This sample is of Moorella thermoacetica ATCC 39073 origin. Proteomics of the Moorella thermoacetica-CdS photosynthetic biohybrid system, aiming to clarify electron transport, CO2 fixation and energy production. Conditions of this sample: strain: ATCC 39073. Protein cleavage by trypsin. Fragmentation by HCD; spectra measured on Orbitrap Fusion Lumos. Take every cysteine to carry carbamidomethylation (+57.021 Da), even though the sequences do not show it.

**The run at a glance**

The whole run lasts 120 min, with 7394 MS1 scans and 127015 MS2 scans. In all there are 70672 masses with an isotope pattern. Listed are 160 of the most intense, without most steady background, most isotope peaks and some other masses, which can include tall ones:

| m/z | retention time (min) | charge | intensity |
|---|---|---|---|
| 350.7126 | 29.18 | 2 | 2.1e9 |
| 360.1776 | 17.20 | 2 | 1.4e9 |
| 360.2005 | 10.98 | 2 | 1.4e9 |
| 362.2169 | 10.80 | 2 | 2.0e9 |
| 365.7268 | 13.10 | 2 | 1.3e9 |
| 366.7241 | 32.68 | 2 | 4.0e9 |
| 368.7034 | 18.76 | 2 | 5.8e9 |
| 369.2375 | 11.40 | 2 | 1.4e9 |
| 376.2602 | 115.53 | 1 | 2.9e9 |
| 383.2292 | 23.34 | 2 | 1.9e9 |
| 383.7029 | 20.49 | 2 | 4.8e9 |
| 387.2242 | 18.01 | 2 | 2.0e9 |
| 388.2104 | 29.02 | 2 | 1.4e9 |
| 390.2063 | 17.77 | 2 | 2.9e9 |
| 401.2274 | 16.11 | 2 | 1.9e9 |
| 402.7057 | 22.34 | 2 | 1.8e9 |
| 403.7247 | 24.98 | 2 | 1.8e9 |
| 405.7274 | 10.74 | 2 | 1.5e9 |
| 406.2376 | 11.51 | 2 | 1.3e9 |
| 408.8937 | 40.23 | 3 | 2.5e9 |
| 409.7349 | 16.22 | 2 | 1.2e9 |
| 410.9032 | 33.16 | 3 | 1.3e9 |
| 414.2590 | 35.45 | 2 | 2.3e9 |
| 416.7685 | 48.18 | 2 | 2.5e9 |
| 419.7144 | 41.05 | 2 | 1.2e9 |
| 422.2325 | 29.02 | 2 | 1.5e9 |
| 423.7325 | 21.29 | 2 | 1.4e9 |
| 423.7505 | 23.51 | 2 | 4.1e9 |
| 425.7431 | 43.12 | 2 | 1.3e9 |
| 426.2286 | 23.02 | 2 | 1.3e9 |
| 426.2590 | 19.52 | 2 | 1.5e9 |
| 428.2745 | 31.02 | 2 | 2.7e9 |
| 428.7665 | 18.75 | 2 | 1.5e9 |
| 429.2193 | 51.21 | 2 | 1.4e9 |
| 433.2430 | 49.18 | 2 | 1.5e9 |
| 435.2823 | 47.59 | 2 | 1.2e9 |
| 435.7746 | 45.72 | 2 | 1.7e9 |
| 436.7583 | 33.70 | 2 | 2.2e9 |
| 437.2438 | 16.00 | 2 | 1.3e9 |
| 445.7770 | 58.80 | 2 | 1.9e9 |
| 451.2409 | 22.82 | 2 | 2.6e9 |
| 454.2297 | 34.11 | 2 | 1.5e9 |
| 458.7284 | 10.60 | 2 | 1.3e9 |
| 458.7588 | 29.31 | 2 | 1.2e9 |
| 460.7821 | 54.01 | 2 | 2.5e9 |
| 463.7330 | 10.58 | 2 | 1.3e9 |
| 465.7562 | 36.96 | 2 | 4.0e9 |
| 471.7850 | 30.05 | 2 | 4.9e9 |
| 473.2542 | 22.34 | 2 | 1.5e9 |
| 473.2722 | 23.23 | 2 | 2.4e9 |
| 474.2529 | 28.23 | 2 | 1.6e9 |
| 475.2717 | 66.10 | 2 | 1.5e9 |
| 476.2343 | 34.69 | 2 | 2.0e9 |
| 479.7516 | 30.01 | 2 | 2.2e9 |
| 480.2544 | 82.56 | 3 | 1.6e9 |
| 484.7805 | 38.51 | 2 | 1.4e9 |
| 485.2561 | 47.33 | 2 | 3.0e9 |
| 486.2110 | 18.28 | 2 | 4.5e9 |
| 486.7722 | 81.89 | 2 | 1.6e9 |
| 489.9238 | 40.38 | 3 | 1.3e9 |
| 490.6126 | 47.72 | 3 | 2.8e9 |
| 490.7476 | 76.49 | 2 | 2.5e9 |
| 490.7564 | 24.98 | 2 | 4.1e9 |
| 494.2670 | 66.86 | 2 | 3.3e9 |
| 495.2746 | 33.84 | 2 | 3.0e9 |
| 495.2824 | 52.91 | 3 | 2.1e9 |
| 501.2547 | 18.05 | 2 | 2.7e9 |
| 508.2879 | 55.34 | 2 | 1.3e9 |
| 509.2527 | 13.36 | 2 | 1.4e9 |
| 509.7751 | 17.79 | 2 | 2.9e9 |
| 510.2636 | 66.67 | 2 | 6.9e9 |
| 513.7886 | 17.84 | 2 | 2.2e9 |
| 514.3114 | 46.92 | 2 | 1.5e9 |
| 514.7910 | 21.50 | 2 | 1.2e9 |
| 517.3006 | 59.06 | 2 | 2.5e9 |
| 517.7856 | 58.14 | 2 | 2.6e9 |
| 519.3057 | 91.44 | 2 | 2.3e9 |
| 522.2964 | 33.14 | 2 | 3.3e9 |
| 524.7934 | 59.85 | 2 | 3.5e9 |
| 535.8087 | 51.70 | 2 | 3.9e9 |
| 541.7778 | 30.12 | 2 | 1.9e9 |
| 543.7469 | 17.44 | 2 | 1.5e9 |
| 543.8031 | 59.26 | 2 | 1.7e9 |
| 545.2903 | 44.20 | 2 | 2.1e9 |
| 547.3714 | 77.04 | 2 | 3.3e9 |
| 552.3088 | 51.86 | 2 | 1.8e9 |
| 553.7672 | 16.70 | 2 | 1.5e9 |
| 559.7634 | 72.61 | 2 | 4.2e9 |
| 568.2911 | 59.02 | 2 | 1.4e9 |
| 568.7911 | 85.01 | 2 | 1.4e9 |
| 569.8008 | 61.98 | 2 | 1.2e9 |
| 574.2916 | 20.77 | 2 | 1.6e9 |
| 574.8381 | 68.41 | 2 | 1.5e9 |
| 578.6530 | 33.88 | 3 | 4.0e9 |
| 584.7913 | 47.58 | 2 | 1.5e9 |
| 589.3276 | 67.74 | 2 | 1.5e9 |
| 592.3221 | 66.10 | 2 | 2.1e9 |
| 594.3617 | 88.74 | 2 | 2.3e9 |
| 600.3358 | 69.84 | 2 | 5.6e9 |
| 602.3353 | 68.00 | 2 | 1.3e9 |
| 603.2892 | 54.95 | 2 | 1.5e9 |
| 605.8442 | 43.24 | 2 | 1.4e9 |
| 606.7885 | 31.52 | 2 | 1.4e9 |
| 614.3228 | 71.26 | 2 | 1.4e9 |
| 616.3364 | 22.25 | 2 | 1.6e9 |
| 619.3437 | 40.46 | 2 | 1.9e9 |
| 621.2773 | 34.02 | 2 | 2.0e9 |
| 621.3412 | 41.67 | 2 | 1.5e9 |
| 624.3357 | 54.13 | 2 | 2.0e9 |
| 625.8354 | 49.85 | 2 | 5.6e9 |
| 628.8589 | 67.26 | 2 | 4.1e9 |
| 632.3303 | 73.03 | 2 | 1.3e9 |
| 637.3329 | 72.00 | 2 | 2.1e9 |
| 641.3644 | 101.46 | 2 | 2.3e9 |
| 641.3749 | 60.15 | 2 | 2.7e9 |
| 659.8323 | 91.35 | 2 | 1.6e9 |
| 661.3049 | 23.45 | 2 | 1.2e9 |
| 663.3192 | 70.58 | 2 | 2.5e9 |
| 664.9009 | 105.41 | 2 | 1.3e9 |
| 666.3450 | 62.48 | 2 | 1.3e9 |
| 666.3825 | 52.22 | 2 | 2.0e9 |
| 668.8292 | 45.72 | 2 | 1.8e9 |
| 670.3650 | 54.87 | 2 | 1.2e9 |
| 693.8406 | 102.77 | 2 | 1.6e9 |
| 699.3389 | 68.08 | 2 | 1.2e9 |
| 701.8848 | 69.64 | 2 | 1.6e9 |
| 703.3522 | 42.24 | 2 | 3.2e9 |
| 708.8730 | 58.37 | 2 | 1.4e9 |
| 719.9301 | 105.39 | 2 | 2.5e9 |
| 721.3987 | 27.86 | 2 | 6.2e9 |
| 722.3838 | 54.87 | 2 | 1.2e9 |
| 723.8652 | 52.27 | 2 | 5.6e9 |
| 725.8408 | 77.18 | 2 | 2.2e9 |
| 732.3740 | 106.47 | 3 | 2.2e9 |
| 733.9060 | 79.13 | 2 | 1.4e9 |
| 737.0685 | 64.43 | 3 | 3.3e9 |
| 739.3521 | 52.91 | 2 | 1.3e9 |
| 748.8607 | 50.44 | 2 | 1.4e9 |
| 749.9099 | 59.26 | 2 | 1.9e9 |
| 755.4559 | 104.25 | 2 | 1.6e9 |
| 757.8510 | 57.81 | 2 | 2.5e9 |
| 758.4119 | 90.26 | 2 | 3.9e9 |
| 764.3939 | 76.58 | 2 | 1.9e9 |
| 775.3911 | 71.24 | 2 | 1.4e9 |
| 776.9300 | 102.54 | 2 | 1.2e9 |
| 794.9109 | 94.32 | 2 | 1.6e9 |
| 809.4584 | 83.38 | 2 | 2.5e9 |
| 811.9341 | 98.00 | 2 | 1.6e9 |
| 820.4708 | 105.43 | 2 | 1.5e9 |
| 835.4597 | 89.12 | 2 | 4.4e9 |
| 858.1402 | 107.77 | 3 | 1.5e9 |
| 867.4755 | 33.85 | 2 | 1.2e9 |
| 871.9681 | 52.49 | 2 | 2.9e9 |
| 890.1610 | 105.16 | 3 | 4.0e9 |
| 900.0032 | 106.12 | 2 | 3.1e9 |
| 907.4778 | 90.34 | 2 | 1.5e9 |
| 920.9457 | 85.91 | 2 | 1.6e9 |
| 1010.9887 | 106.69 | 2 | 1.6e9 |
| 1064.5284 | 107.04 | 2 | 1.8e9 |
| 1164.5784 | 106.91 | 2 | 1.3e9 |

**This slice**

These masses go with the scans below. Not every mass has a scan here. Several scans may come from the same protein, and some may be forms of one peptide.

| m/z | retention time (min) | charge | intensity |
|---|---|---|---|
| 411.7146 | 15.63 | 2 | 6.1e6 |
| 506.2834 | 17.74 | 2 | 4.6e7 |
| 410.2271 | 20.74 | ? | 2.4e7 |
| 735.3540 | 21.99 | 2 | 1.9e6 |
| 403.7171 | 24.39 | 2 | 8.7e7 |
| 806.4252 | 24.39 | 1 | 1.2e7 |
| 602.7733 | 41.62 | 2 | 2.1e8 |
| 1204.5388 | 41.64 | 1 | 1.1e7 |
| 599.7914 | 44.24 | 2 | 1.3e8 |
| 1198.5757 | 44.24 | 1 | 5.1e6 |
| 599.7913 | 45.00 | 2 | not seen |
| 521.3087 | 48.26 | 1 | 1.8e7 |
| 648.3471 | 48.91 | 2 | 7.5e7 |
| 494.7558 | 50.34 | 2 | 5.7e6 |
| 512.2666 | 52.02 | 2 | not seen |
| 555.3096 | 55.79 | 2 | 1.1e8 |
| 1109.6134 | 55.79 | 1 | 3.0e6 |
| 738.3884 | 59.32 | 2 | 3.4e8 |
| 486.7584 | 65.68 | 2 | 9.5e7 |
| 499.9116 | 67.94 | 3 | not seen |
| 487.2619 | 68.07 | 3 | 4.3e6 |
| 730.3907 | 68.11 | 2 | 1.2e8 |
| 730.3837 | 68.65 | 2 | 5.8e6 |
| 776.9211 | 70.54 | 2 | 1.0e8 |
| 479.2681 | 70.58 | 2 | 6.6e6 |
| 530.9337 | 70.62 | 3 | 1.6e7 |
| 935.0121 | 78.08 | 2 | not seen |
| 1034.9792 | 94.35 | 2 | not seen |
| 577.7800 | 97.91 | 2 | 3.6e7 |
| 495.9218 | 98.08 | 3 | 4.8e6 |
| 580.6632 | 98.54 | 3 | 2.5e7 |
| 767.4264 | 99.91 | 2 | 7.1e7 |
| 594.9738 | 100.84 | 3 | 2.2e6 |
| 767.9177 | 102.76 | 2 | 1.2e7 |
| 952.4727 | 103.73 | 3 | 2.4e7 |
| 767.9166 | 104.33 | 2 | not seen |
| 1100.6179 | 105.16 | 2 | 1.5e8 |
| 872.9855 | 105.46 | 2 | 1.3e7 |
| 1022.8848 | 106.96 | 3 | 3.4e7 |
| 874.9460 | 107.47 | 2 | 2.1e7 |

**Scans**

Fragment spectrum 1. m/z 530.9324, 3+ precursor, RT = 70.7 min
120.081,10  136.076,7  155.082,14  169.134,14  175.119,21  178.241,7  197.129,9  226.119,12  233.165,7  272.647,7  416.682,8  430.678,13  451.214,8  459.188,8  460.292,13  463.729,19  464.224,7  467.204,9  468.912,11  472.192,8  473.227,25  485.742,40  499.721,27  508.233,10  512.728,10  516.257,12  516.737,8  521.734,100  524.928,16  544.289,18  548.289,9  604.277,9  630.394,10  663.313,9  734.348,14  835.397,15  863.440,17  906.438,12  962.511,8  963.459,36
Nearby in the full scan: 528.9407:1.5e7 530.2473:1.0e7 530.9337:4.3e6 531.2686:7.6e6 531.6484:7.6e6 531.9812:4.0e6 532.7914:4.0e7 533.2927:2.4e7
What it could be:
- GEVVPNPETVATAIR and a calcium ion in place of two protons (+37.947 Da), position not fixed by the fragments (40%)
From: Threonine synthase (Moth_1306, Q2RIX0), if the peptide is right
Labelled peaks:
  175.119 y1
  460.292 y4
  468.912 y13+++
  524.928 precursor-H2O+++
  630.394 y6

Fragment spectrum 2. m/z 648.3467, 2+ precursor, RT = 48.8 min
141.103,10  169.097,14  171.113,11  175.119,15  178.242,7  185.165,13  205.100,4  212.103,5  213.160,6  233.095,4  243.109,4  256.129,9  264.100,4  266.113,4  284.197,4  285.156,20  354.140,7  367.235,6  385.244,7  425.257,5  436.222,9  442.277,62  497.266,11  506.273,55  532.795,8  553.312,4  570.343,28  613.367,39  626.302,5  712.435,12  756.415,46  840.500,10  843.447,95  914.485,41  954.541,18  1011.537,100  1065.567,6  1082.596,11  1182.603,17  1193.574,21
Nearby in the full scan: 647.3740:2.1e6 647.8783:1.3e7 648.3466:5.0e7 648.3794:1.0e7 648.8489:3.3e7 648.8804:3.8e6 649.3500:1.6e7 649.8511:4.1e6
What it could be:
- IGNPASWQPAVR (99%)
From: Threonine synthase (Moth_1306, Q2RIX0)
Labelled peaks:
  141.103 internal-PA-CO
  169.097 internal-PA
  171.113 b2
  175.119 y1
  212.103 internal-NP
  256.129 internal-PAS
  285.156 b3
  436.222 b5-NH3
  442.277 y4
  497.266 y9-H2O++
  506.273 y9++
  553.312 y5-NH3
  756.415 y6
  843.447 y7
  914.485 y8
  1011.537 y9
  1182.603 y11
Looks chimeric with: IVQNQVPEVLR [z=2] - b2 213.160, y5 613.367, y6 712.435, y7 840.500, y8 954.541, y9 1082.596

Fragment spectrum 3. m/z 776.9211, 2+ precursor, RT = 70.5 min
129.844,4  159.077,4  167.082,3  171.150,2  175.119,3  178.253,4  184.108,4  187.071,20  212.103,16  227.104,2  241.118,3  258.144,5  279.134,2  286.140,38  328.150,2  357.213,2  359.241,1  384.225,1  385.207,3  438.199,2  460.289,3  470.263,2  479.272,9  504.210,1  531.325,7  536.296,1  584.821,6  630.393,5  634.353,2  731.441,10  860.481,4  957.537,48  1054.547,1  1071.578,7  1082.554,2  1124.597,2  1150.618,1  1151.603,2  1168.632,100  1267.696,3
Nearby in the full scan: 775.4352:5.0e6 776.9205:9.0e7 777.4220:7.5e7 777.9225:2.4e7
What it could be:
- GEVVPNPETVATAIR (99%)
From: Threonine synthase (Moth_1306, Q2RIX0)
Labelled peaks:
  159.077 a2
  175.119 y1
  184.108 internal-PN-CO
  187.071 b2
  212.103 internal-PN
  227.104 internal-PE
  258.144 a3
  286.140 b3
  328.150 internal-PET
  357.213 a4
  359.241 y3
  385.207 b4
  438.199 internal-PNPE
  460.289 y4
  470.263 y9-H2O++
  479.272 y9++
  531.325 y5
  536.296 y10++
  584.821 y11++
  630.393 y6
  634.353 y12++
  731.441 y7
  860.481 y8
  957.537 y9
  1054.547 y10-NH3
  1071.578 y10
  1150.618 y11-H2O
  1151.603 y11-NH3
  1168.632 y11
  1267.696 y12

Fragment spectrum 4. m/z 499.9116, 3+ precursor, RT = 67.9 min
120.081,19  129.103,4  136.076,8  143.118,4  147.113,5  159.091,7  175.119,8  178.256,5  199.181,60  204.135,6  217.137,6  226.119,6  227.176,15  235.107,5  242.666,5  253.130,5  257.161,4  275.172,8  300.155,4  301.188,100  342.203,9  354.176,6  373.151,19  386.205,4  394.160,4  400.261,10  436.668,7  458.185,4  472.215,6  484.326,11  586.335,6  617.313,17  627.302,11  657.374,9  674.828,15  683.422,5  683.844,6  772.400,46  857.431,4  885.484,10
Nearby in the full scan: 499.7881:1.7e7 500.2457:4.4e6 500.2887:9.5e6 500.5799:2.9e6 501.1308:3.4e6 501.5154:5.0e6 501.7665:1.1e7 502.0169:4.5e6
What it could be:
- MIGFQAEGAAPIVR plus a calcium ion in place of two protons (+37.947 Da), site not determined (40%)
From: Threonine synthase (Moth_1306, Q2RIX0), if the peptide is right
Labelled peaks:
  120.081 F immonium
  175.119 y1
  217.137 a2
  242.666 y4++
  257.161 y2-NH3
  484.326 y4
  627.302 y12++
  683.422 y7
  683.844 y13++

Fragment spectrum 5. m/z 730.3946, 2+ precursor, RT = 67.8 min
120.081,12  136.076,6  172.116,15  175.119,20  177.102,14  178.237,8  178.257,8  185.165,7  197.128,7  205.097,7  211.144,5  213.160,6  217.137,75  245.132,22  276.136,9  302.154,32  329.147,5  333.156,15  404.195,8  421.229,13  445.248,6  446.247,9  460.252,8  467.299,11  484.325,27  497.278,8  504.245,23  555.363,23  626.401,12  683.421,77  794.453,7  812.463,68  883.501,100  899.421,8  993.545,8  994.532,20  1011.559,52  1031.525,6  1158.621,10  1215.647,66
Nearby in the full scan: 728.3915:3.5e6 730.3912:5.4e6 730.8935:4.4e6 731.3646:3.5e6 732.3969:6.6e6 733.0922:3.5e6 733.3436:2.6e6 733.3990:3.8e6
What it could be:
- MIGFQAEGAAPIVR (90%)
From: Threonine synthase (Moth_1306, Q2RIX0)
Labelled peaks:
  120.081 F immonium
  175.119 y1
  177.102 internal-GF-CO
  185.165 internal-IV-CO
  205.097 internal-GF
  211.144 internal-PI
  213.160 internal-IV
  217.137 a2
  245.132 b2
  276.136 internal-FQ
  302.154 b3
  329.147 internal-QAE
  333.156 internal-GFQ
  404.195 internal-GFQA
  467.299 y4-NH3
  484.325 y4
  497.278 y10-H2O++
  555.363 y5
  626.401 y6
  683.421 y7
  794.453 y8-H2O
  812.463 y8
  883.501 y9
  993.545 y10-H2O
  994.532 y10-NH3
  1011.559 y10
  1158.621 y11
  1215.647 y12

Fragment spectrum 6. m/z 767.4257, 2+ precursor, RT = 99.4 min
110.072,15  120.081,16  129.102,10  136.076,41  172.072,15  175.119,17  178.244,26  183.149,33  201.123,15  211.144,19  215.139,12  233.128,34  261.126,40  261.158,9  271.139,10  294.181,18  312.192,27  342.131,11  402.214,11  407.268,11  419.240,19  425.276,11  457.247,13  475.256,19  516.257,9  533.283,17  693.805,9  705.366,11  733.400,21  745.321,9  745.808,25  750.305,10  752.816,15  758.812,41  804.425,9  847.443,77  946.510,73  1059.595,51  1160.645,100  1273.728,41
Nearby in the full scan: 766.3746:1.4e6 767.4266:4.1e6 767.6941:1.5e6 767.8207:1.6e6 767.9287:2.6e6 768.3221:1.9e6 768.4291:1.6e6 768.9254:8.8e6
What it could be:
- YPITLVNSINPFR (50%)
- YPITLVNSLNPFR (50%)
The I/L forms fit the peaks equally well.
From: Threonine synthase (Moth_1306, Q2RIX0)
Labelled peaks under the best match:
  120.081 F immonium
  136.076 Y immonium
  175.119 y1
  183.149 internal-PI-CO
  201.123 internal-SI
  211.144 internal-PI
  215.139 internal-IT
  233.128 a2
  261.126 b2
  294.181 internal-PIT-H2O
  312.192 internal-PIT
  402.214 y3-NH3
  419.240 y3
  425.276 internal-PITL
  457.247 b4-H2O
  475.256 b4
  516.257 y4-NH3
  533.283 y4
  733.400 y6
  847.443 y7
  946.510 y8
  1059.595 y9
  1160.645 y10
  1273.728 y11

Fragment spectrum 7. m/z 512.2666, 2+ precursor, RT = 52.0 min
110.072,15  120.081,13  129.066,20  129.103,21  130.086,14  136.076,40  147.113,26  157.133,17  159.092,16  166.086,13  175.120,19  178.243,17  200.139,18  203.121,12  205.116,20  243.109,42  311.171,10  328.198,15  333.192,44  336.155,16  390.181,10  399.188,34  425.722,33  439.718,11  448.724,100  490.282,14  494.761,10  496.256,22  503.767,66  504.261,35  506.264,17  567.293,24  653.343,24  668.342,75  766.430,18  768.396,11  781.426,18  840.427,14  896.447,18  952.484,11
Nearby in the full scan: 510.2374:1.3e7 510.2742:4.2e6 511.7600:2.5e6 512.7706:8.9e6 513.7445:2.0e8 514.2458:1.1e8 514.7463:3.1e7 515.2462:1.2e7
What it could be:
- AGNITAYWK (99%)
From: Threonine synthase (Moth_1306, Q2RIX0)
Labelled peaks:
  129.066 b2
  129.103 y1-H2O
  130.086 y1-NH3
  136.076 Y immonium
  147.113 y1
  159.092 W immonium
  243.109 b3
  333.192 y2
  336.155 internal-TAY
  496.256 y3
  567.293 y4
  668.342 y5
  781.426 y6
  952.484 y8

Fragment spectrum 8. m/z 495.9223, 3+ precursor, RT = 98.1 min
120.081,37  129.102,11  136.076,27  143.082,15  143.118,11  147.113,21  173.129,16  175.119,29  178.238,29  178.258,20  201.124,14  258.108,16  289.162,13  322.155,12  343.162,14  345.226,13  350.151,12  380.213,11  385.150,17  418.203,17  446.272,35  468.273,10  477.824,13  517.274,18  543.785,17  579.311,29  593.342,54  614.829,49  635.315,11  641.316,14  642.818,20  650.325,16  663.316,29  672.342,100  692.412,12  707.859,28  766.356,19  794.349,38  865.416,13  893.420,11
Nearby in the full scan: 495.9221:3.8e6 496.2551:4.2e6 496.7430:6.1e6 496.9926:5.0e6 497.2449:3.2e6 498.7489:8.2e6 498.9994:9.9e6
What it could be: no confident match

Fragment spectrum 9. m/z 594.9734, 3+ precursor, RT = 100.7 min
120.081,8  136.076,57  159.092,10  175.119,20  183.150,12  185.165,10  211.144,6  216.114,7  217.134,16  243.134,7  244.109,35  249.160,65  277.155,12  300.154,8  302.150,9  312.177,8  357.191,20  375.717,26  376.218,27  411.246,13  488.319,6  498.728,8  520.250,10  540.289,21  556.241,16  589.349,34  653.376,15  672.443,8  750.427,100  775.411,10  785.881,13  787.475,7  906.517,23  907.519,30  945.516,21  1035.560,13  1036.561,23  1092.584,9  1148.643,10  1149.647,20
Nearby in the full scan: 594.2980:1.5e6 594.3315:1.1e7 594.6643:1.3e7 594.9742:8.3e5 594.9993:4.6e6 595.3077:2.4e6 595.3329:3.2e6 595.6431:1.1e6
What it could be:
- VIAIQGNFDDALTLVR plus a calcium ion in place of two protons (+37.947 Da), site not determined (40%)
From: Threonine synthase (Moth_1306, Q2RIX0), if the peptide is right
Labelled peaks:
  120.081 F immonium
  175.119 y1
  185.165 a2
  488.319 y4
  672.443 y6
  785.881 y14++
  787.475 y7

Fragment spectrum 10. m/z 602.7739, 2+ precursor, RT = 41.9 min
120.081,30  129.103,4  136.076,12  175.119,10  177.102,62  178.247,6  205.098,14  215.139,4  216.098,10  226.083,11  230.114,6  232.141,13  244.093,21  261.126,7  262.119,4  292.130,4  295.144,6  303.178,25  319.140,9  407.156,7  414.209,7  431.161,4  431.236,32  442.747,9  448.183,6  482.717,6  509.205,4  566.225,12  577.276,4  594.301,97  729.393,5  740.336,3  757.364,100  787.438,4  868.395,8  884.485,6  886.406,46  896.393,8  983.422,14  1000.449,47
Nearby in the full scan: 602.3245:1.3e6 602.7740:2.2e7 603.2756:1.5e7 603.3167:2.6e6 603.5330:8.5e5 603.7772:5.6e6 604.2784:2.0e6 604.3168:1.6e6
What it could be:
- GFNEYYQAGR (99%)
From: Threonine synthase (Moth_1306, Q2RIX0)
Labelled peaks:
  120.081 F immonium
  136.076 Y immonium
  175.119 y1
  177.102 a2
  205.098 b2
  216.098 internal-NE-CO
  226.083 internal-NE-H2O
  232.141 y2
  244.093 internal-NE
  262.119 internal-FN
  292.130 internal-YQ
  303.178 y3
  319.140 b3
  407.156 internal-NEY
  414.209 y4-NH3
  431.161 b4-NH3
  431.236 y4
  448.183 b4
  577.276 y5-NH3
  594.301 y5
  740.336 y6-NH3
  757.364 y6
  868.395 y7-H2O
  886.406 y7
  983.422 y8-NH3
  1000.449 y8

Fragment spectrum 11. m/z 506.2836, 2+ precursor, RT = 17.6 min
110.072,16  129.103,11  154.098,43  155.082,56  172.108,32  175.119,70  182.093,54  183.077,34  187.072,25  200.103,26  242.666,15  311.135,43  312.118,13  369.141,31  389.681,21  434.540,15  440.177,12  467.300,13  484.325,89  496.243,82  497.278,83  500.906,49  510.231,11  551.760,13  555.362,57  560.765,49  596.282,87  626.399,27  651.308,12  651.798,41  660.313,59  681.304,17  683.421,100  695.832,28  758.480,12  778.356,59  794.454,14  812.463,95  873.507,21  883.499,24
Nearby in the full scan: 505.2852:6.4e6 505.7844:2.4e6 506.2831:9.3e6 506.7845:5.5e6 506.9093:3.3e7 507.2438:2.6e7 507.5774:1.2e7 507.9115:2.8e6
Relative to scan 5, this peptide measures about 448.22 Da lighter. Recurring here: that scan's y1, y4, y5, y6, y7, y8 and y9.
What it could be:
- QAEGAAPIVR (99%)
From: Threonine synthase (Moth_1306, Q2RIX0)
Labelled peaks:
  172.108 a2
  175.119 y1
  182.093 b2-H2O
  183.077 b2-NH3
  187.072 internal-EG
  200.103 b2
  311.135 b3-H2O
  312.118 b3-NH3
  369.141 b4-NH3
  440.177 b5-NH3
  467.300 y4-NH3
  484.325 y4
  497.278 precursor-H2O++
  510.231 b6-H2O
  555.362 y5
  626.399 y6
  683.421 y7
  794.454 y8-H2O
  812.463 y8
  883.499 y9

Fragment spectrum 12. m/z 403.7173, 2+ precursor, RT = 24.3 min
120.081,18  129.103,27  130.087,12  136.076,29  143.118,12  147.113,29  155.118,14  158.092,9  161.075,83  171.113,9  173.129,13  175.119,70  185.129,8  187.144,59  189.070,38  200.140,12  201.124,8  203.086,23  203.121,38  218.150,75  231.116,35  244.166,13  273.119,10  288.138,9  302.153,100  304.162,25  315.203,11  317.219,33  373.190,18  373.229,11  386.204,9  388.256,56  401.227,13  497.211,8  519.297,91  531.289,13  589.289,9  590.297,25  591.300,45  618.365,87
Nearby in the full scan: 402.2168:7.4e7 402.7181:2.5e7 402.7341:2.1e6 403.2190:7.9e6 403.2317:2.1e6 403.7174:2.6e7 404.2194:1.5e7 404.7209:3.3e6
What it could be:
- GMVMAVAK (99%)
From: Threonine synthase (Moth_1306, Q2RIX0)
Labelled peaks:
  129.103 y1-H2O
  130.087 y1-NH3
  143.118 internal-AV-CO
  147.113 y1
  161.075 a2
  171.113 internal-AV
  189.070 b2
  200.140 y2-H2O
  201.124 y2-NH3
  203.086 internal-MA
  203.121 internal-MV-CO
  218.150 y2
  231.116 internal-MV
  288.138 b3
  302.153 internal-VMA
  317.219 y3
  373.190 internal-MAVA
  388.256 y4
  519.297 y5
  589.289 b6
  618.365 y6

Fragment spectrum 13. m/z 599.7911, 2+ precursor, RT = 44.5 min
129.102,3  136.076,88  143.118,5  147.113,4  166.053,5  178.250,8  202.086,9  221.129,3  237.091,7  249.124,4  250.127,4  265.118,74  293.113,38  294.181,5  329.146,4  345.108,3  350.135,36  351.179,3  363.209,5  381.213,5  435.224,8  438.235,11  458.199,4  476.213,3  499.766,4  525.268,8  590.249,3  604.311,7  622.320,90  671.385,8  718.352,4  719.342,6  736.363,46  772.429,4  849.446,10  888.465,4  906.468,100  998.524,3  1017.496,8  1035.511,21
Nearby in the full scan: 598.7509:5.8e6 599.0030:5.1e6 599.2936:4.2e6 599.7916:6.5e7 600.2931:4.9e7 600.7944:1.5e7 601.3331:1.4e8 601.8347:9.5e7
What it could be:
- YEGLNPSGSFK (99%)
From: Threonine synthase (Moth_1306, Q2RIX0)
Labelled peaks:
  129.102 y1-H2O
  136.076 Y immonium
  147.113 y1
  265.118 a2
  293.113 b2
  294.181 y2
  329.146 internal-PSGS
  350.135 b3
  381.213 y3
  438.235 y4
  476.213 internal-PSGSF
  525.268 y5
  604.311 y6-H2O
  622.320 y6
  718.352 y7-H2O
  719.342 y7-NH3
  736.363 y7
  849.446 y8
  888.465 y9-H2O
  906.468 y9
  1017.496 y10-H2O
  1035.511 y10

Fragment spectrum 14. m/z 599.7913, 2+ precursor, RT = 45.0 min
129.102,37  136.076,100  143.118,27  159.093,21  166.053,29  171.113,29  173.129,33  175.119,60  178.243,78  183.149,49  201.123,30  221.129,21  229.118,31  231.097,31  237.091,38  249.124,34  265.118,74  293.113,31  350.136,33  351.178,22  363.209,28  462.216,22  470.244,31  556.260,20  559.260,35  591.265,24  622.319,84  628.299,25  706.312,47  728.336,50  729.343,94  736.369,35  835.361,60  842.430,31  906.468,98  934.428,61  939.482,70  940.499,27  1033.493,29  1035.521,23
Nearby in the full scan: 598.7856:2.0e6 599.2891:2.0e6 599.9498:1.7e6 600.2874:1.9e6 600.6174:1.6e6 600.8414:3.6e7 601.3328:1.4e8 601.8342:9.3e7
The same precursor as scan 13 and at about the same time. Shared peaks include that scan's b2, b3, y6, y7, y9 and y10.
What it could be:
- YEGLNPSGSFK (99%)
From: Threonine synthase (Moth_1306, Q2RIX0)
Labelled peaks:
  129.102 y1-H2O
  136.076 Y immonium
  265.118 a2
  293.113 b2
  350.136 b3
  363.209 y3-H2O
  559.260 b5-H2O
  622.319 y6
  736.369 y7
  906.468 y9
  1035.521 y10

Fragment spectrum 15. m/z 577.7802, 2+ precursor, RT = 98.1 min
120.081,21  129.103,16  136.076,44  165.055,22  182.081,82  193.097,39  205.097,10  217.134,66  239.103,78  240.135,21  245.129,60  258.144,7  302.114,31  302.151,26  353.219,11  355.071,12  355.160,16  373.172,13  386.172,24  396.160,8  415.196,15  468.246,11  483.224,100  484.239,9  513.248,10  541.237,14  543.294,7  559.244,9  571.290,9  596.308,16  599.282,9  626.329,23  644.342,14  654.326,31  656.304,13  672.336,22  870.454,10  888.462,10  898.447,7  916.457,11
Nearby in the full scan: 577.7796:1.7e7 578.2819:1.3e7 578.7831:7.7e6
What it could be: not identified

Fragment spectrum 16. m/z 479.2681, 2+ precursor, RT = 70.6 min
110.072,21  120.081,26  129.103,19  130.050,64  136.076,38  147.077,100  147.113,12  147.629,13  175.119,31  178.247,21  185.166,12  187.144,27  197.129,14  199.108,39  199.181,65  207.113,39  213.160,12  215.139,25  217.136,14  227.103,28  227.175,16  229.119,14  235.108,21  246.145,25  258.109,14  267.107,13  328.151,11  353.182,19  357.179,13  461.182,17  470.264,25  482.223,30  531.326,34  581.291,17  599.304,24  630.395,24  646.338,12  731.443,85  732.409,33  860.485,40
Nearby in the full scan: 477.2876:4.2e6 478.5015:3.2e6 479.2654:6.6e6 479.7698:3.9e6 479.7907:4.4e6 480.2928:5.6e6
Against scan 3, the neutral mass is about 595.31 Da lighter. Recurring here: scan 3's y1, y5, y6, y7 and y8.
What it could be:
- PETVATAIR (90%)
From: Threonine synthase (Moth_1306, Q2RIX0)
Labelled peaks:
  175.119 y1
  199.108 a2
  227.103 b2
  328.151 b3
  470.264 precursor-H2O++
  531.326 y5
  581.291 b6-H2O
  599.304 b6
  630.395 y6
  731.443 y7
  860.485 y8

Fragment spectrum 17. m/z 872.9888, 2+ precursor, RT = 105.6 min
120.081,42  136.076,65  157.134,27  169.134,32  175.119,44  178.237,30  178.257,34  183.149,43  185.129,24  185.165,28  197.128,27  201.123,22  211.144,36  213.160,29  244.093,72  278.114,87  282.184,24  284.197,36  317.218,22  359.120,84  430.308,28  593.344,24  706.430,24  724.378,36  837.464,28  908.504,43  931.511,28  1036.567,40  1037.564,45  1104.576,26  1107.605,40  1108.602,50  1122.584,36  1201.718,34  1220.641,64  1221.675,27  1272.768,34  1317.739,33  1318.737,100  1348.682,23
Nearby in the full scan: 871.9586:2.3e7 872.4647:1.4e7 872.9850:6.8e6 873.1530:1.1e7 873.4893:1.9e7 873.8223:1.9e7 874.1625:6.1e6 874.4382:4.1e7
What it could be:
- VIAIQGNFDDALTLVR (90%)
From: Threonine synthase (Moth_1306, Q2RIX0)
Labelled peaks:
  120.081 F immonium
  175.119 y1
  185.165 a2
  213.160 b2
  284.197 b3
  1220.641 y11
  1348.682 y12

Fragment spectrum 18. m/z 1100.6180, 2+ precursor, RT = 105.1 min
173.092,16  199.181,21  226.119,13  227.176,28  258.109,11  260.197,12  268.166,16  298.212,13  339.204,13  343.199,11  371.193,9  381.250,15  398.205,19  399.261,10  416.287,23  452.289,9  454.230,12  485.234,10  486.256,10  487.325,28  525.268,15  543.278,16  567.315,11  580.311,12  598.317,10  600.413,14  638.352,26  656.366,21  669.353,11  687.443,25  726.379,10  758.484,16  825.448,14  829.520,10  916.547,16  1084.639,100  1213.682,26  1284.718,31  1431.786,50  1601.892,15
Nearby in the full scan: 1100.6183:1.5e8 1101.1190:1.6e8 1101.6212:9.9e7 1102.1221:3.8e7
What it could be:
- LLATAEGIFAEPASAASLAGVLK (50%)
- LLATAEGIFAEPASAASLAGVIK (50%)
The I/L forms fit the peaks equally well.
From: Threonine synthase (Moth_1306, Q2RIX0)
Labelled peaks under the best match:
  173.092 internal-AT
  199.181 a2
  227.176 b2
  258.109 internal-AEG
  260.197 y2
  298.212 b3
  343.199 internal-AASL
  371.193 internal-AEGI
  381.250 b4-H2O
  398.205 internal-PASAA
  399.261 b4
  416.287 y4
  452.289 b5-H2O
  485.234 internal-PASAAS
  487.325 y5
  600.413 y6
  638.352 b7-H2O
  656.366 b7
  687.443 y7
  758.484 y8
  829.520 y9
  916.547 y10
  1084.639 y12
  1213.682 y13
  1284.718 y14
  1431.786 y15
  1601.892 y17

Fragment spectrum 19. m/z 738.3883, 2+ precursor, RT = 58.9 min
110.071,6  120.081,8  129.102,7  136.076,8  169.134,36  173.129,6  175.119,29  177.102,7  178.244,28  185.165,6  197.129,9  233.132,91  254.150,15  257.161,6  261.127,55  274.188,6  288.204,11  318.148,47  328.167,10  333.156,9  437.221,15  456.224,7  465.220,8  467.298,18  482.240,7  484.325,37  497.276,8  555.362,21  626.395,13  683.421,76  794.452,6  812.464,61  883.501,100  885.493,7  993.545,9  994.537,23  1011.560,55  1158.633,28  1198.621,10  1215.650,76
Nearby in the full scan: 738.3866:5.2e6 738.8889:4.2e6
Compared with scan 5, the neutral mass is about 15.99 Da heavier. Recurring here: scan 5's y5, y6, y7, y8, y9, y10, y11 and y12. Shifted by that mass: that scan's b2 to 261.127, b3 to 318.148.
What it could be:
- M[Oxidation]IGFQAEGAAPIVR (99%)
From: Threonine synthase (Moth_1306, Q2RIX0)
Labelled peaks:
  120.081 F immonium
  175.119 y1
  197.129 b2-CH4SO
  233.132 a2
  254.150 b3-CH4SO
  257.161 y2-NH3
  261.127 b2
  274.188 y2
  318.148 b3
  333.156 internal-GFQ
  437.221 a4
  465.220 b4
  467.298 y4-NH3
  484.325 y4
  497.276 y10-H2O++
  555.362 y5
  626.395 y6
  683.421 y7
  794.452 y8-H2O
  812.464 y8
  883.501 y9
  993.545 y10-H2O
  994.537 y10-NH3
  1011.560 y10
  1158.633 y11
  1198.621 y12-NH3
  1215.650 y12

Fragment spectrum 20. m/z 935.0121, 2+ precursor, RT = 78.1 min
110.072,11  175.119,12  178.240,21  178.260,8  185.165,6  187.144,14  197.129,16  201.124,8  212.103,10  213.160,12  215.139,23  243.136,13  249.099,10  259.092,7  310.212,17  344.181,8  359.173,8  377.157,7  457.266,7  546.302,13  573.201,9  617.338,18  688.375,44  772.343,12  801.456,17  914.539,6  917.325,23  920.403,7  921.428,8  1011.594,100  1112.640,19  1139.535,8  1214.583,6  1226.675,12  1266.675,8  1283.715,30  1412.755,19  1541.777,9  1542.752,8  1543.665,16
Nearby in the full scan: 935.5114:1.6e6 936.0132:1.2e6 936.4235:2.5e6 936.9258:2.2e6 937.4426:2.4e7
What it could be:
- ITLEEGNTPLIAAGNLSR (99%)
From: Threonine synthase (Moth_1306, Q2RIX0)
Labelled peaks:
  175.119 y1
  187.144 a2
  197.129 b2-H2O
  201.124 internal-LS
  215.139 b2
  243.136 internal-LE
  259.092 internal-EE
  310.212 b3-H2O
  344.181 internal-TLE
  457.266 b4
  546.302 y5
  617.338 y6
  688.375 y7
  801.456 y8
  914.539 y9
  1011.594 y10
  1112.640 y11
  1226.675 y12
  1266.675 y13-NH3
  1283.715 y13
  1412.755 y14
  1541.777 y15

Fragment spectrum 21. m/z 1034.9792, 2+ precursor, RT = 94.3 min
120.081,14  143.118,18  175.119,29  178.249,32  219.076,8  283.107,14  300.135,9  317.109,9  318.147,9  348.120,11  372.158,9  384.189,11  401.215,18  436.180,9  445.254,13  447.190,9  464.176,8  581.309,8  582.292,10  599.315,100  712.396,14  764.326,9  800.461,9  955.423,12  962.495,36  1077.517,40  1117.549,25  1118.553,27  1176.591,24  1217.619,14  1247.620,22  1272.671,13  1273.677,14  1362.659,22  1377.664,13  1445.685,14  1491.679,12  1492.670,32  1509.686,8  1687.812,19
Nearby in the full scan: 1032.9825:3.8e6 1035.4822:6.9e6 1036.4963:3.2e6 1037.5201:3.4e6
What it could be:
- DSGGFIDCVSDDEILAAQR selected as M+1 (90%)
From: Threonine synthase (Moth_1306, Q2RIX0)
Labelled peaks:
  120.081 F immonium
  175.119 y1
  317.109 b4
  436.180 a5
  445.254 y4
  464.176 b5
  800.461 y7
  1117.549 y10
  1118.553 y10 isotope
  1491.679 y13
  1492.670 y13 isotope

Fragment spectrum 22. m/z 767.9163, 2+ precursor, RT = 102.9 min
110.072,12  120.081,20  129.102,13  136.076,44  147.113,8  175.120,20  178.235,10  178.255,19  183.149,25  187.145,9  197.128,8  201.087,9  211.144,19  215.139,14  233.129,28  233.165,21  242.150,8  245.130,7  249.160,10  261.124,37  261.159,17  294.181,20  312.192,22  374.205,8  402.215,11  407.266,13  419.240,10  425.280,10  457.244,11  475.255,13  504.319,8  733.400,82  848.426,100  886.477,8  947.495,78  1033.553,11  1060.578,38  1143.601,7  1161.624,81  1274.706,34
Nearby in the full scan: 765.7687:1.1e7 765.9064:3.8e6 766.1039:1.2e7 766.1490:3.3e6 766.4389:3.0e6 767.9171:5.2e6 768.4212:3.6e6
What it could be:
- YPITLVN[Deamidated]SINPFR (50%)
- YPITLVN[Deamidated]SLNPFR (50%)
The I/L forms fit the peaks equally well.
From: Threonine synthase (Moth_1306, Q2RIX0)
Labelled peaks under the best match:
  120.081 F immonium
  136.076 Y immonium
  175.120 y1
  183.149 internal-PI-CO
  187.145 internal-IT-CO
  197.128 internal-IT-H2O
  211.144 internal-PI
  215.139 internal-IT
  233.129 a2
  245.130 internal-PF
  261.124 b2
  294.181 internal-PIT-H2O
  312.192 internal-PIT
  374.205 b3
  402.215 y3-NH3
  419.240 y3
  457.244 b4-H2O
  475.255 b4
  733.400 y6
  848.426 y7
  947.495 y8
  1060.578 y9
  1161.624 y10
  1274.706 y11

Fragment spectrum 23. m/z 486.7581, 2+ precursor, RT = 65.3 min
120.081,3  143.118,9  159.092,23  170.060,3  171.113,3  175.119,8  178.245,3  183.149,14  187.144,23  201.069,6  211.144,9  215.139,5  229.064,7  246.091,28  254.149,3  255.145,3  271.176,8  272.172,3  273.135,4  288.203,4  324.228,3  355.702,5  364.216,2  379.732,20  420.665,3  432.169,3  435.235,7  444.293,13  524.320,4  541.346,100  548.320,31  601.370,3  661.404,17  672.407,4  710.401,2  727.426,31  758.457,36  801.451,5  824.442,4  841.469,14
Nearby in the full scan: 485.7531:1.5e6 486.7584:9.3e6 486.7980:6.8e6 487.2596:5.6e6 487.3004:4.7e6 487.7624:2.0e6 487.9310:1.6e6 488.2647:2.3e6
What it could be:
- MNWPGVIR (99%)
From: Threonine synthase (Moth_1306, Q2RIX0)
Labelled peaks:
  159.092 W immonium
  175.119 y1
  229.064 b2-NH3
  246.091 b2
  254.149 internal-PGV
  271.176 y5++
  288.203 y2
  355.702 y6-NH3++
  364.216 y6++
  432.169 b3
  444.293 y4
  524.320 y5-NH3
  541.346 y5
  710.401 y6-NH3
  727.426 y6
  824.442 y7-NH3
  841.469 y7
Looks chimeric with: TLPLLYPR [z=2] - b2 215.139, y2 272.172, y3 435.235, y4 548.320, y5 661.404, y6 758.457

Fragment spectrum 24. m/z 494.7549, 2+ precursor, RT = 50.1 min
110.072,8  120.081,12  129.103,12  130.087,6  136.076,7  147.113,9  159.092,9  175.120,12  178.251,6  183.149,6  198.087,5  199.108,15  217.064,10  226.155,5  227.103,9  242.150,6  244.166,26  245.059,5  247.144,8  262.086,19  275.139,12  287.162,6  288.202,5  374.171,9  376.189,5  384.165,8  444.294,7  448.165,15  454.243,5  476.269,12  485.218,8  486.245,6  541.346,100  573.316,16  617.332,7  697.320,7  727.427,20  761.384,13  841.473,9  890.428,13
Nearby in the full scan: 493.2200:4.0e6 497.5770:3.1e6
Compared with scan 23, the neutral mass is about 15.99 Da heavier. Recurring here: scan 23's y1, y2, y4, y5, y6 and y7. Moved by the same mass: that scan's b2 to 262.086, b3 to 448.165.
What it could be:
- M[Oxidation]NWPGVIR (99%)
From: Threonine synthase (Moth_1306, Q2RIX0)
Labelled peaks:
  159.092 W immonium
  175.120 y1
  198.087 b2-CH4SO
  245.059 b2-NH3
  262.086 b2
  288.202 y2
  384.165 b3-CH4SO
  444.294 y4
  448.165 b3
  486.245 precursor-NH3++
  541.346 y5
  727.427 y6
  841.473 y7

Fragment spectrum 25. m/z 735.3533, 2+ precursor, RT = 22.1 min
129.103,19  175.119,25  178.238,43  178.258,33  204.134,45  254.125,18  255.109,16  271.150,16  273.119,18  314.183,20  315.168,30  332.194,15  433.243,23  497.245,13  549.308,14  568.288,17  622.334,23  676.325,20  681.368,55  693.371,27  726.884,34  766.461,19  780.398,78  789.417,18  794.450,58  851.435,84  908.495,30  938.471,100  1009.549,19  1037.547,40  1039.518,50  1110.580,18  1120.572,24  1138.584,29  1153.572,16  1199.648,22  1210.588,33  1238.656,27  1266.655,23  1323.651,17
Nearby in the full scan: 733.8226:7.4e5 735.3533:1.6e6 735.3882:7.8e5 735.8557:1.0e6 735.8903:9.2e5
What it could be:
- ASTGNTSASAAAYAAR (99%)
From: Threonine synthase (Moth_1306, Q2RIX0)
Labelled peaks:
  175.119 y1
  255.109 internal-TGN-H2O
  273.119 internal-TGN
  568.288 y12-H2O++
  622.334 y6
  693.371 y7
  780.398 y8
  851.435 y9
  938.471 y10
  1039.518 y11
  1153.572 y12
  1210.588 y13

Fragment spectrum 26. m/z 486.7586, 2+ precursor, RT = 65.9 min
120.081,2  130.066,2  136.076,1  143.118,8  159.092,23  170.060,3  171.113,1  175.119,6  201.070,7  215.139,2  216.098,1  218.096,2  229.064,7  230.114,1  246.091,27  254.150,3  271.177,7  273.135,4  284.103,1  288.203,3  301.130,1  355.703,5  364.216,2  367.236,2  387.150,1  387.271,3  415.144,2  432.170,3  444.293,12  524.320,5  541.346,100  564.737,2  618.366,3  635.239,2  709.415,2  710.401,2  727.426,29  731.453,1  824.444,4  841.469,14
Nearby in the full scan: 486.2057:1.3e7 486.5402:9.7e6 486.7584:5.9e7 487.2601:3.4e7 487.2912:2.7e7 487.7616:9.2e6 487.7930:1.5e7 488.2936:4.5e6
Same precursor as scan 23. Recurring here: scan 23's y1, y2, y4, y5, y5++, y6, y6++ and y7.
What it could be:
- MNWPGVIR (99%)
From: Threonine synthase (Moth_1306, Q2RIX0)
Labelled peaks:
  159.092 W immonium
  175.119 y1
  218.096 a2
  229.064 b2-NH3
  246.091 b2
  254.150 internal-PGV
  271.177 y5++
  273.135 internal-NW-CO
  288.203 y2
  301.130 internal-NW
  355.703 y6-NH3++
  364.216 y6++
  367.236 internal-PGVI
  387.271 y3
  415.144 b3-NH3
  432.170 b3
  444.293 y4
  524.320 y5-NH3
  541.346 y5
  710.401 y6-NH3
  727.426 y6
  824.444 y7-NH3
  841.469 y7

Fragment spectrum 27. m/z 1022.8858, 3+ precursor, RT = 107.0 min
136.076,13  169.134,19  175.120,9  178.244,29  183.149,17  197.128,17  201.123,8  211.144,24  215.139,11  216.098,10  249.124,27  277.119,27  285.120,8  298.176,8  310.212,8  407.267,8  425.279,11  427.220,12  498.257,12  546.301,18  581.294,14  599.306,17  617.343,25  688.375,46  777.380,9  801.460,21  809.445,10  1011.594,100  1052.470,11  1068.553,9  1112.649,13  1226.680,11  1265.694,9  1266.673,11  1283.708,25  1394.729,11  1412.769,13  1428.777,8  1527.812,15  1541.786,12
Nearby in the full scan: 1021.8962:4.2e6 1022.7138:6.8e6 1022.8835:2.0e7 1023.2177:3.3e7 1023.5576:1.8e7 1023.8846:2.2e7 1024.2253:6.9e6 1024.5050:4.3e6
Against scan 20, the neutral mass is about 1197.63 Da heavier. Recurring here: scan 20's y6, y7, y8, y10, y11, y12, y13 and y15. Shifted by that mass: that scan's b2 to 1412.769 (b13 here).
What it could be:
- EFLPVTEATPLITLEEGNTPLIAAGNLSR (90%)
From: Threonine synthase (Moth_1306, Q2RIX0)
Labelled peaks:
  169.134 internal-PV-CO
  175.120 y1
  183.149 internal-LP-CO
  197.128 internal-PV
  201.123 internal-VT
  211.144 internal-LP
  215.139 internal-IT
  216.098 internal-NT
  249.124 a2
  277.119 b2
  298.176 internal-PVT
  310.212 internal-LPV
  425.279 internal-TPLI
  427.220 internal-PVTE
  498.257 internal-PVTEA
  546.301 y5
  599.306 internal-PVTEAT
  617.343 y6
  688.375 y7
  801.460 y8
  1011.594 y10
  1112.649 y11
  1226.680 y12
  1265.694 y13-H2O
  1266.673 y13-NH3
  1283.708 y13
  1412.769 b13
  1541.786 y15

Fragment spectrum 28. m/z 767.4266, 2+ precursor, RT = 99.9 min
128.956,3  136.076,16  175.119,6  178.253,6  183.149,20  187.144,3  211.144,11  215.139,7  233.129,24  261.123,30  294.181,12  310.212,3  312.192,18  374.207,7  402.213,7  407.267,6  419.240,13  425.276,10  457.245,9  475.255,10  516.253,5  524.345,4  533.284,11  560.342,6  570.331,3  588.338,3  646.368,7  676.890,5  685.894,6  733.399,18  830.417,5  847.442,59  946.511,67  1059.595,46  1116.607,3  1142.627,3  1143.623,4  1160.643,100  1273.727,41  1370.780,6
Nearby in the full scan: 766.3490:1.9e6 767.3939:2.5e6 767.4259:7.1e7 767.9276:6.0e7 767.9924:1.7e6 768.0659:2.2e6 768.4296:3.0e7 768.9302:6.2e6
What it could be:
- YPITLVNSINPFR (50%)
- YPITLVNSLNPFR (50%)
The I/L forms fit the peaks equally well.
From: Threonine synthase (Moth_1306, Q2RIX0)
Labelled peaks under the best match:
  136.076 Y immonium
  175.119 y1
  183.149 internal-PI-CO
  187.144 internal-IT-CO
  211.144 internal-PI
  215.139 internal-IT
  233.129 a2
  261.123 b2
  294.181 internal-PIT-H2O
  312.192 internal-PIT
  374.207 b3
  402.213 y3-NH3
  419.240 y3
  425.276 internal-PITL
  457.245 b4-H2O
  475.255 b4
  516.253 y4-NH3
  524.345 internal-PITLV
  533.284 y4
  560.342 a5
  570.331 b5-H2O
  588.338 b5
  646.368 y5
  676.890 y12-H2O++
  685.894 y12++
  733.399 y6
  830.417 y7-NH3
  847.442 y7
  946.511 y8
  1059.595 y9
  1142.627 y10-H2O
  1143.623 y10-NH3
  1160.643 y10
  1273.727 y11
  1370.780 y12

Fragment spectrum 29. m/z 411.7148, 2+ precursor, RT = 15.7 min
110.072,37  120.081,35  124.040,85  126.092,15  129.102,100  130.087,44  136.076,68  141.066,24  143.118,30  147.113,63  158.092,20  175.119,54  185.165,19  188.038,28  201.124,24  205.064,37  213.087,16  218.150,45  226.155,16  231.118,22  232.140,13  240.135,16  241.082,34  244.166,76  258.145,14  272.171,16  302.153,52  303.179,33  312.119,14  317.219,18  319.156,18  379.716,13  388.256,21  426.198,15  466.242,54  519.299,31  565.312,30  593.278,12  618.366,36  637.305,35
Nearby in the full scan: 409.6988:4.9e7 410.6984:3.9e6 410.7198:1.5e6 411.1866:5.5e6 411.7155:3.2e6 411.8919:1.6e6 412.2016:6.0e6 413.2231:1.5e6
Relative to scan 12, this peptide measures about 16.00 Da heavier. Recurring here: scan 12's y1, y2, y3, y4, y5 and y6. Moved by the same mass: that scan's b2 to 205.064.
What it could be:
- GM[Oxidation]VMAVAK (99%)
From: Threonine synthase (Moth_1306, Q2RIX0)
Labelled peaks:
  129.102 y1-H2O
  130.087 y1-NH3
  141.066 b2-CH4SO
  147.113 y1
  201.124 y2-NH3
  205.064 b2
  218.150 y2
  240.135 b3-CH4SO
  302.153 internal-VMA
  317.219 y3
  379.716 precursor-CH4SO++
  388.256 y4
  519.299 y5
  618.366 y6

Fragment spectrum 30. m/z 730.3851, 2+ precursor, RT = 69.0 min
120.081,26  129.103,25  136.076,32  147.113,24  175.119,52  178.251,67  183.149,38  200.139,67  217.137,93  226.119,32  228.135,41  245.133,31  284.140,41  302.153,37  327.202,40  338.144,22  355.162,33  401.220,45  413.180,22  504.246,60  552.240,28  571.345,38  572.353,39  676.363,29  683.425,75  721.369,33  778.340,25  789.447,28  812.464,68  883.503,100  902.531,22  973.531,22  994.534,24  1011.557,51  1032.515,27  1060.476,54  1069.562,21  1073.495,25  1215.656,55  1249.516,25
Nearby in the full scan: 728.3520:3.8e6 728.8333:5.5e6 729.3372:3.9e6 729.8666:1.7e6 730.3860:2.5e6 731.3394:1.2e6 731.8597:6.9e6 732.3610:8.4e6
The same precursor as scan 5. Shared peaks include scan 5's b2, b3, y1, y7, y8, y9, y10 and y12.
What it could be:
- MIGFQAEGAAPIVR (90%)
From: Threonine synthase (Moth_1306, Q2RIX0)
Labelled peaks:
  120.081 F immonium
  175.119 y1
  217.137 a2
  245.133 b2
  284.140 b3-H2O
  302.153 b3
  683.425 y7
  812.464 y8
  883.503 y9
  994.534 y10-NH3
  1011.557 y10
  1215.656 y12

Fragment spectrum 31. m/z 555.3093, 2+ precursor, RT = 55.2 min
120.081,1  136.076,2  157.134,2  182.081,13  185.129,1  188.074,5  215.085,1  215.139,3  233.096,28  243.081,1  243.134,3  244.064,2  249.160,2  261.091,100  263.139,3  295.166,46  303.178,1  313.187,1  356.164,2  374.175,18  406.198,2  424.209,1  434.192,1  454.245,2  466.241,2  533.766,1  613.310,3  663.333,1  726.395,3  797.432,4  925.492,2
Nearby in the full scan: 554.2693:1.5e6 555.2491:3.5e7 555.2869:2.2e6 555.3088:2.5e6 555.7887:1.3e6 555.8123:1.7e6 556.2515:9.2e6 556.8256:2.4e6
What it could be:
- LAQALFYGAR (90%)
From: Threonine synthase (Moth_1306, Q2RIX0)
Labelled peaks:
  120.081 F immonium
  136.076 Y immonium
  157.134 a2
  185.129 b2
  303.178 y3
  313.187 b3
  466.241 y4
  613.310 y5
  726.395 y6
  797.432 y7
  925.492 y8

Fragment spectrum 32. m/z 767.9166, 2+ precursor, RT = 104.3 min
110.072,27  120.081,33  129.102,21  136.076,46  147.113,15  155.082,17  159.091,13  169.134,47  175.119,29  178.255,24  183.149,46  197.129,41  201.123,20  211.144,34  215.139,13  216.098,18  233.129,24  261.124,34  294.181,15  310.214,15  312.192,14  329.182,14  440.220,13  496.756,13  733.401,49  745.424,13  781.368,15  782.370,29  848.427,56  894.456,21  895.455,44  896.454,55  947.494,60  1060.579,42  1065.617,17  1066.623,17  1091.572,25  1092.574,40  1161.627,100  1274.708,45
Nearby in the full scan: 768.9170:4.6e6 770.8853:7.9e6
What it could be:
- YPITLVN[Deamidated]SINPFR (50%)
- YPITLVN[Deamidated]SLNPFR (50%)
The I/L forms fit the peaks equally well.
From: Threonine synthase (Moth_1306, Q2RIX0)
Labelled peaks under the best match:
  120.081 F immonium
  136.076 Y immonium
  175.119 y1
  183.149 internal-PI-CO
  197.129 internal-IT-H2O
  201.123 internal-SI
  211.144 internal-PI
  215.139 internal-IT
  233.129 a2
  261.124 b2
  294.181 internal-PIT-H2O
  312.192 internal-PIT
  733.401 y6
  848.427 y7
  947.494 y8
  1060.579 y9
  1161.627 y10
  1274.708 y11

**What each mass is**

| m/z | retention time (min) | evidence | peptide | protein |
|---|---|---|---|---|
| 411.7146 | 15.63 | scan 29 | GM[Oxidation]VMAVAK | Threonine synthase (Q2RIX0) |
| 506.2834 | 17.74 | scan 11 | QAEGAAPIVR | Threonine synthase (Q2RIX0) |
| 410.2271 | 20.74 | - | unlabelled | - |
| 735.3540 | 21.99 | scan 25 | ASTGNTSASAAAYAAR | Threonine synthase (Q2RIX0) |
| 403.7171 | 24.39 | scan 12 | GMVMAVAK | Threonine synthase (Q2RIX0) |
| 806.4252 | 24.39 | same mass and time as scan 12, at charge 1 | GMVMAVAK | Threonine synthase (Q2RIX0) |
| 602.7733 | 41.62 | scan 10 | GFNEYYQAGR | Threonine synthase (Q2RIX0) |
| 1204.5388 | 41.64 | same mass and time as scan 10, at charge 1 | GFNEYYQAGR | Threonine synthase (Q2RIX0) |
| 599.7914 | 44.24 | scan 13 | YEGLNPSGSFK | Threonine synthase (Q2RIX0) |
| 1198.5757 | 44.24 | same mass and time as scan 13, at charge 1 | YEGLNPSGSFK | Threonine synthase (Q2RIX0) |
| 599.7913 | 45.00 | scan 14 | YEGLNPSGSFK | Threonine synthase (Q2RIX0) |
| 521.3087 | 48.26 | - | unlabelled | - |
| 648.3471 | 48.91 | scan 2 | IGNPASWQPAVR | Threonine synthase (Q2RIX0) |
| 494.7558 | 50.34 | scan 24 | M[Oxidation]NWPGVIR | Threonine synthase (Q2RIX0) |
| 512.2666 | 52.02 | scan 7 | AGNITAYWK | Threonine synthase (Q2RIX0) |
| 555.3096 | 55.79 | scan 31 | LAQALFYGAR | Threonine synthase (Q2RIX0) |
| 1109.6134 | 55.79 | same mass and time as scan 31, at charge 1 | LAQALFYGAR | Threonine synthase (Q2RIX0) |
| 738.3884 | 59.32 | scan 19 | M[Oxidation]IGFQAEGAAPIVR | Threonine synthase (Q2RIX0) |
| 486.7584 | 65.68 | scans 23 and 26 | MNWPGVIR | Threonine synthase (Q2RIX0) |
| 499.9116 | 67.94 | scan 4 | MIGFQAEGAAPIVR + a calcium ion in place of two protons (+37.947 Da) (site open) (only a guess) | Threonine synthase (Q2RIX0), if the peptide is right |
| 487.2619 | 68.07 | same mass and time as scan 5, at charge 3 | MIGFQAEGAAPIVR | Threonine synthase (Q2RIX0) |
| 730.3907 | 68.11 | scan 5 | MIGFQAEGAAPIVR | Threonine synthase (Q2RIX0) |
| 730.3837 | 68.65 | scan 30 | MIGFQAEGAAPIVR | Threonine synthase (Q2RIX0) |
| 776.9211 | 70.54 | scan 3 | GEVVPNPETVATAIR | Threonine synthase (Q2RIX0) |
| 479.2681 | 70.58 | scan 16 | PETVATAIR | Threonine synthase (Q2RIX0) |
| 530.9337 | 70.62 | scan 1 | GEVVPNPETVATAIR with a calcium ion in place of two protons (+37.947 Da); the site is not settled (only a guess) | Threonine synthase (Q2RIX0), if the peptide is right |
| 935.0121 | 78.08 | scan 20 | ITLEEGNTPLIAAGNLSR | Threonine synthase (Q2RIX0) |
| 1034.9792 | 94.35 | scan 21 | DSGGFIDCVSDDEILAAQR selected as M+1 | Threonine synthase (Q2RIX0) |
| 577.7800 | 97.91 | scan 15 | unlabelled | - |
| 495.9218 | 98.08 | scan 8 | unlabelled | - |
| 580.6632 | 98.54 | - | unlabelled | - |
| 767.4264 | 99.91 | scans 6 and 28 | YPITLVNSINPFR (I or L uncertain) | Threonine synthase (Q2RIX0) |
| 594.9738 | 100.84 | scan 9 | VIAIQGNFDDALTLVR and a calcium ion in place of two protons (+37.947 Da), position not fixed by the fragments (only a guess) | Threonine synthase (Q2RIX0), if the peptide is right |
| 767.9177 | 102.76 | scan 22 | YPITLVN[Deamidated]SINPFR (I or L uncertain) | Threonine synthase (Q2RIX0) |
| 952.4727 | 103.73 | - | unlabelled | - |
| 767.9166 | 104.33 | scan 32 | YPITLVN[Deamidated]SINPFR (I or L uncertain) | Threonine synthase (Q2RIX0) |
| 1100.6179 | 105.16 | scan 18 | LLATAEGIFAEPASAASLAGVLK (I or L uncertain) | Threonine synthase (Q2RIX0) |
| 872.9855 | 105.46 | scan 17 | VIAIQGNFDDALTLVR | Threonine synthase (Q2RIX0) |
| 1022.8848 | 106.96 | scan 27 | EFLPVTEATPLITLEEGNTPLIAAGNLSR | Threonine synthase (Q2RIX0) |
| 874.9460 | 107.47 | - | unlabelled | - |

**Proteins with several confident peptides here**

- Scans 2, 3, 5, 6, 7, 10, 11, 12, 13, 14, 16, 17, 18, 19, 20, 21, 22, 23, 24, 25, 26, 27, 28, 29, 30, 31 and 32: 18 peptides of Threonine synthase (Moth_1306, Q2RIX0). These scans cover residues 1-8, 12-40, 50-60, 63-70, 82-97, 116-141, 147-159, 188-206, 213-253 and 257-298 of its 348 residues. Scans 1, 4 and 9 may belong here too.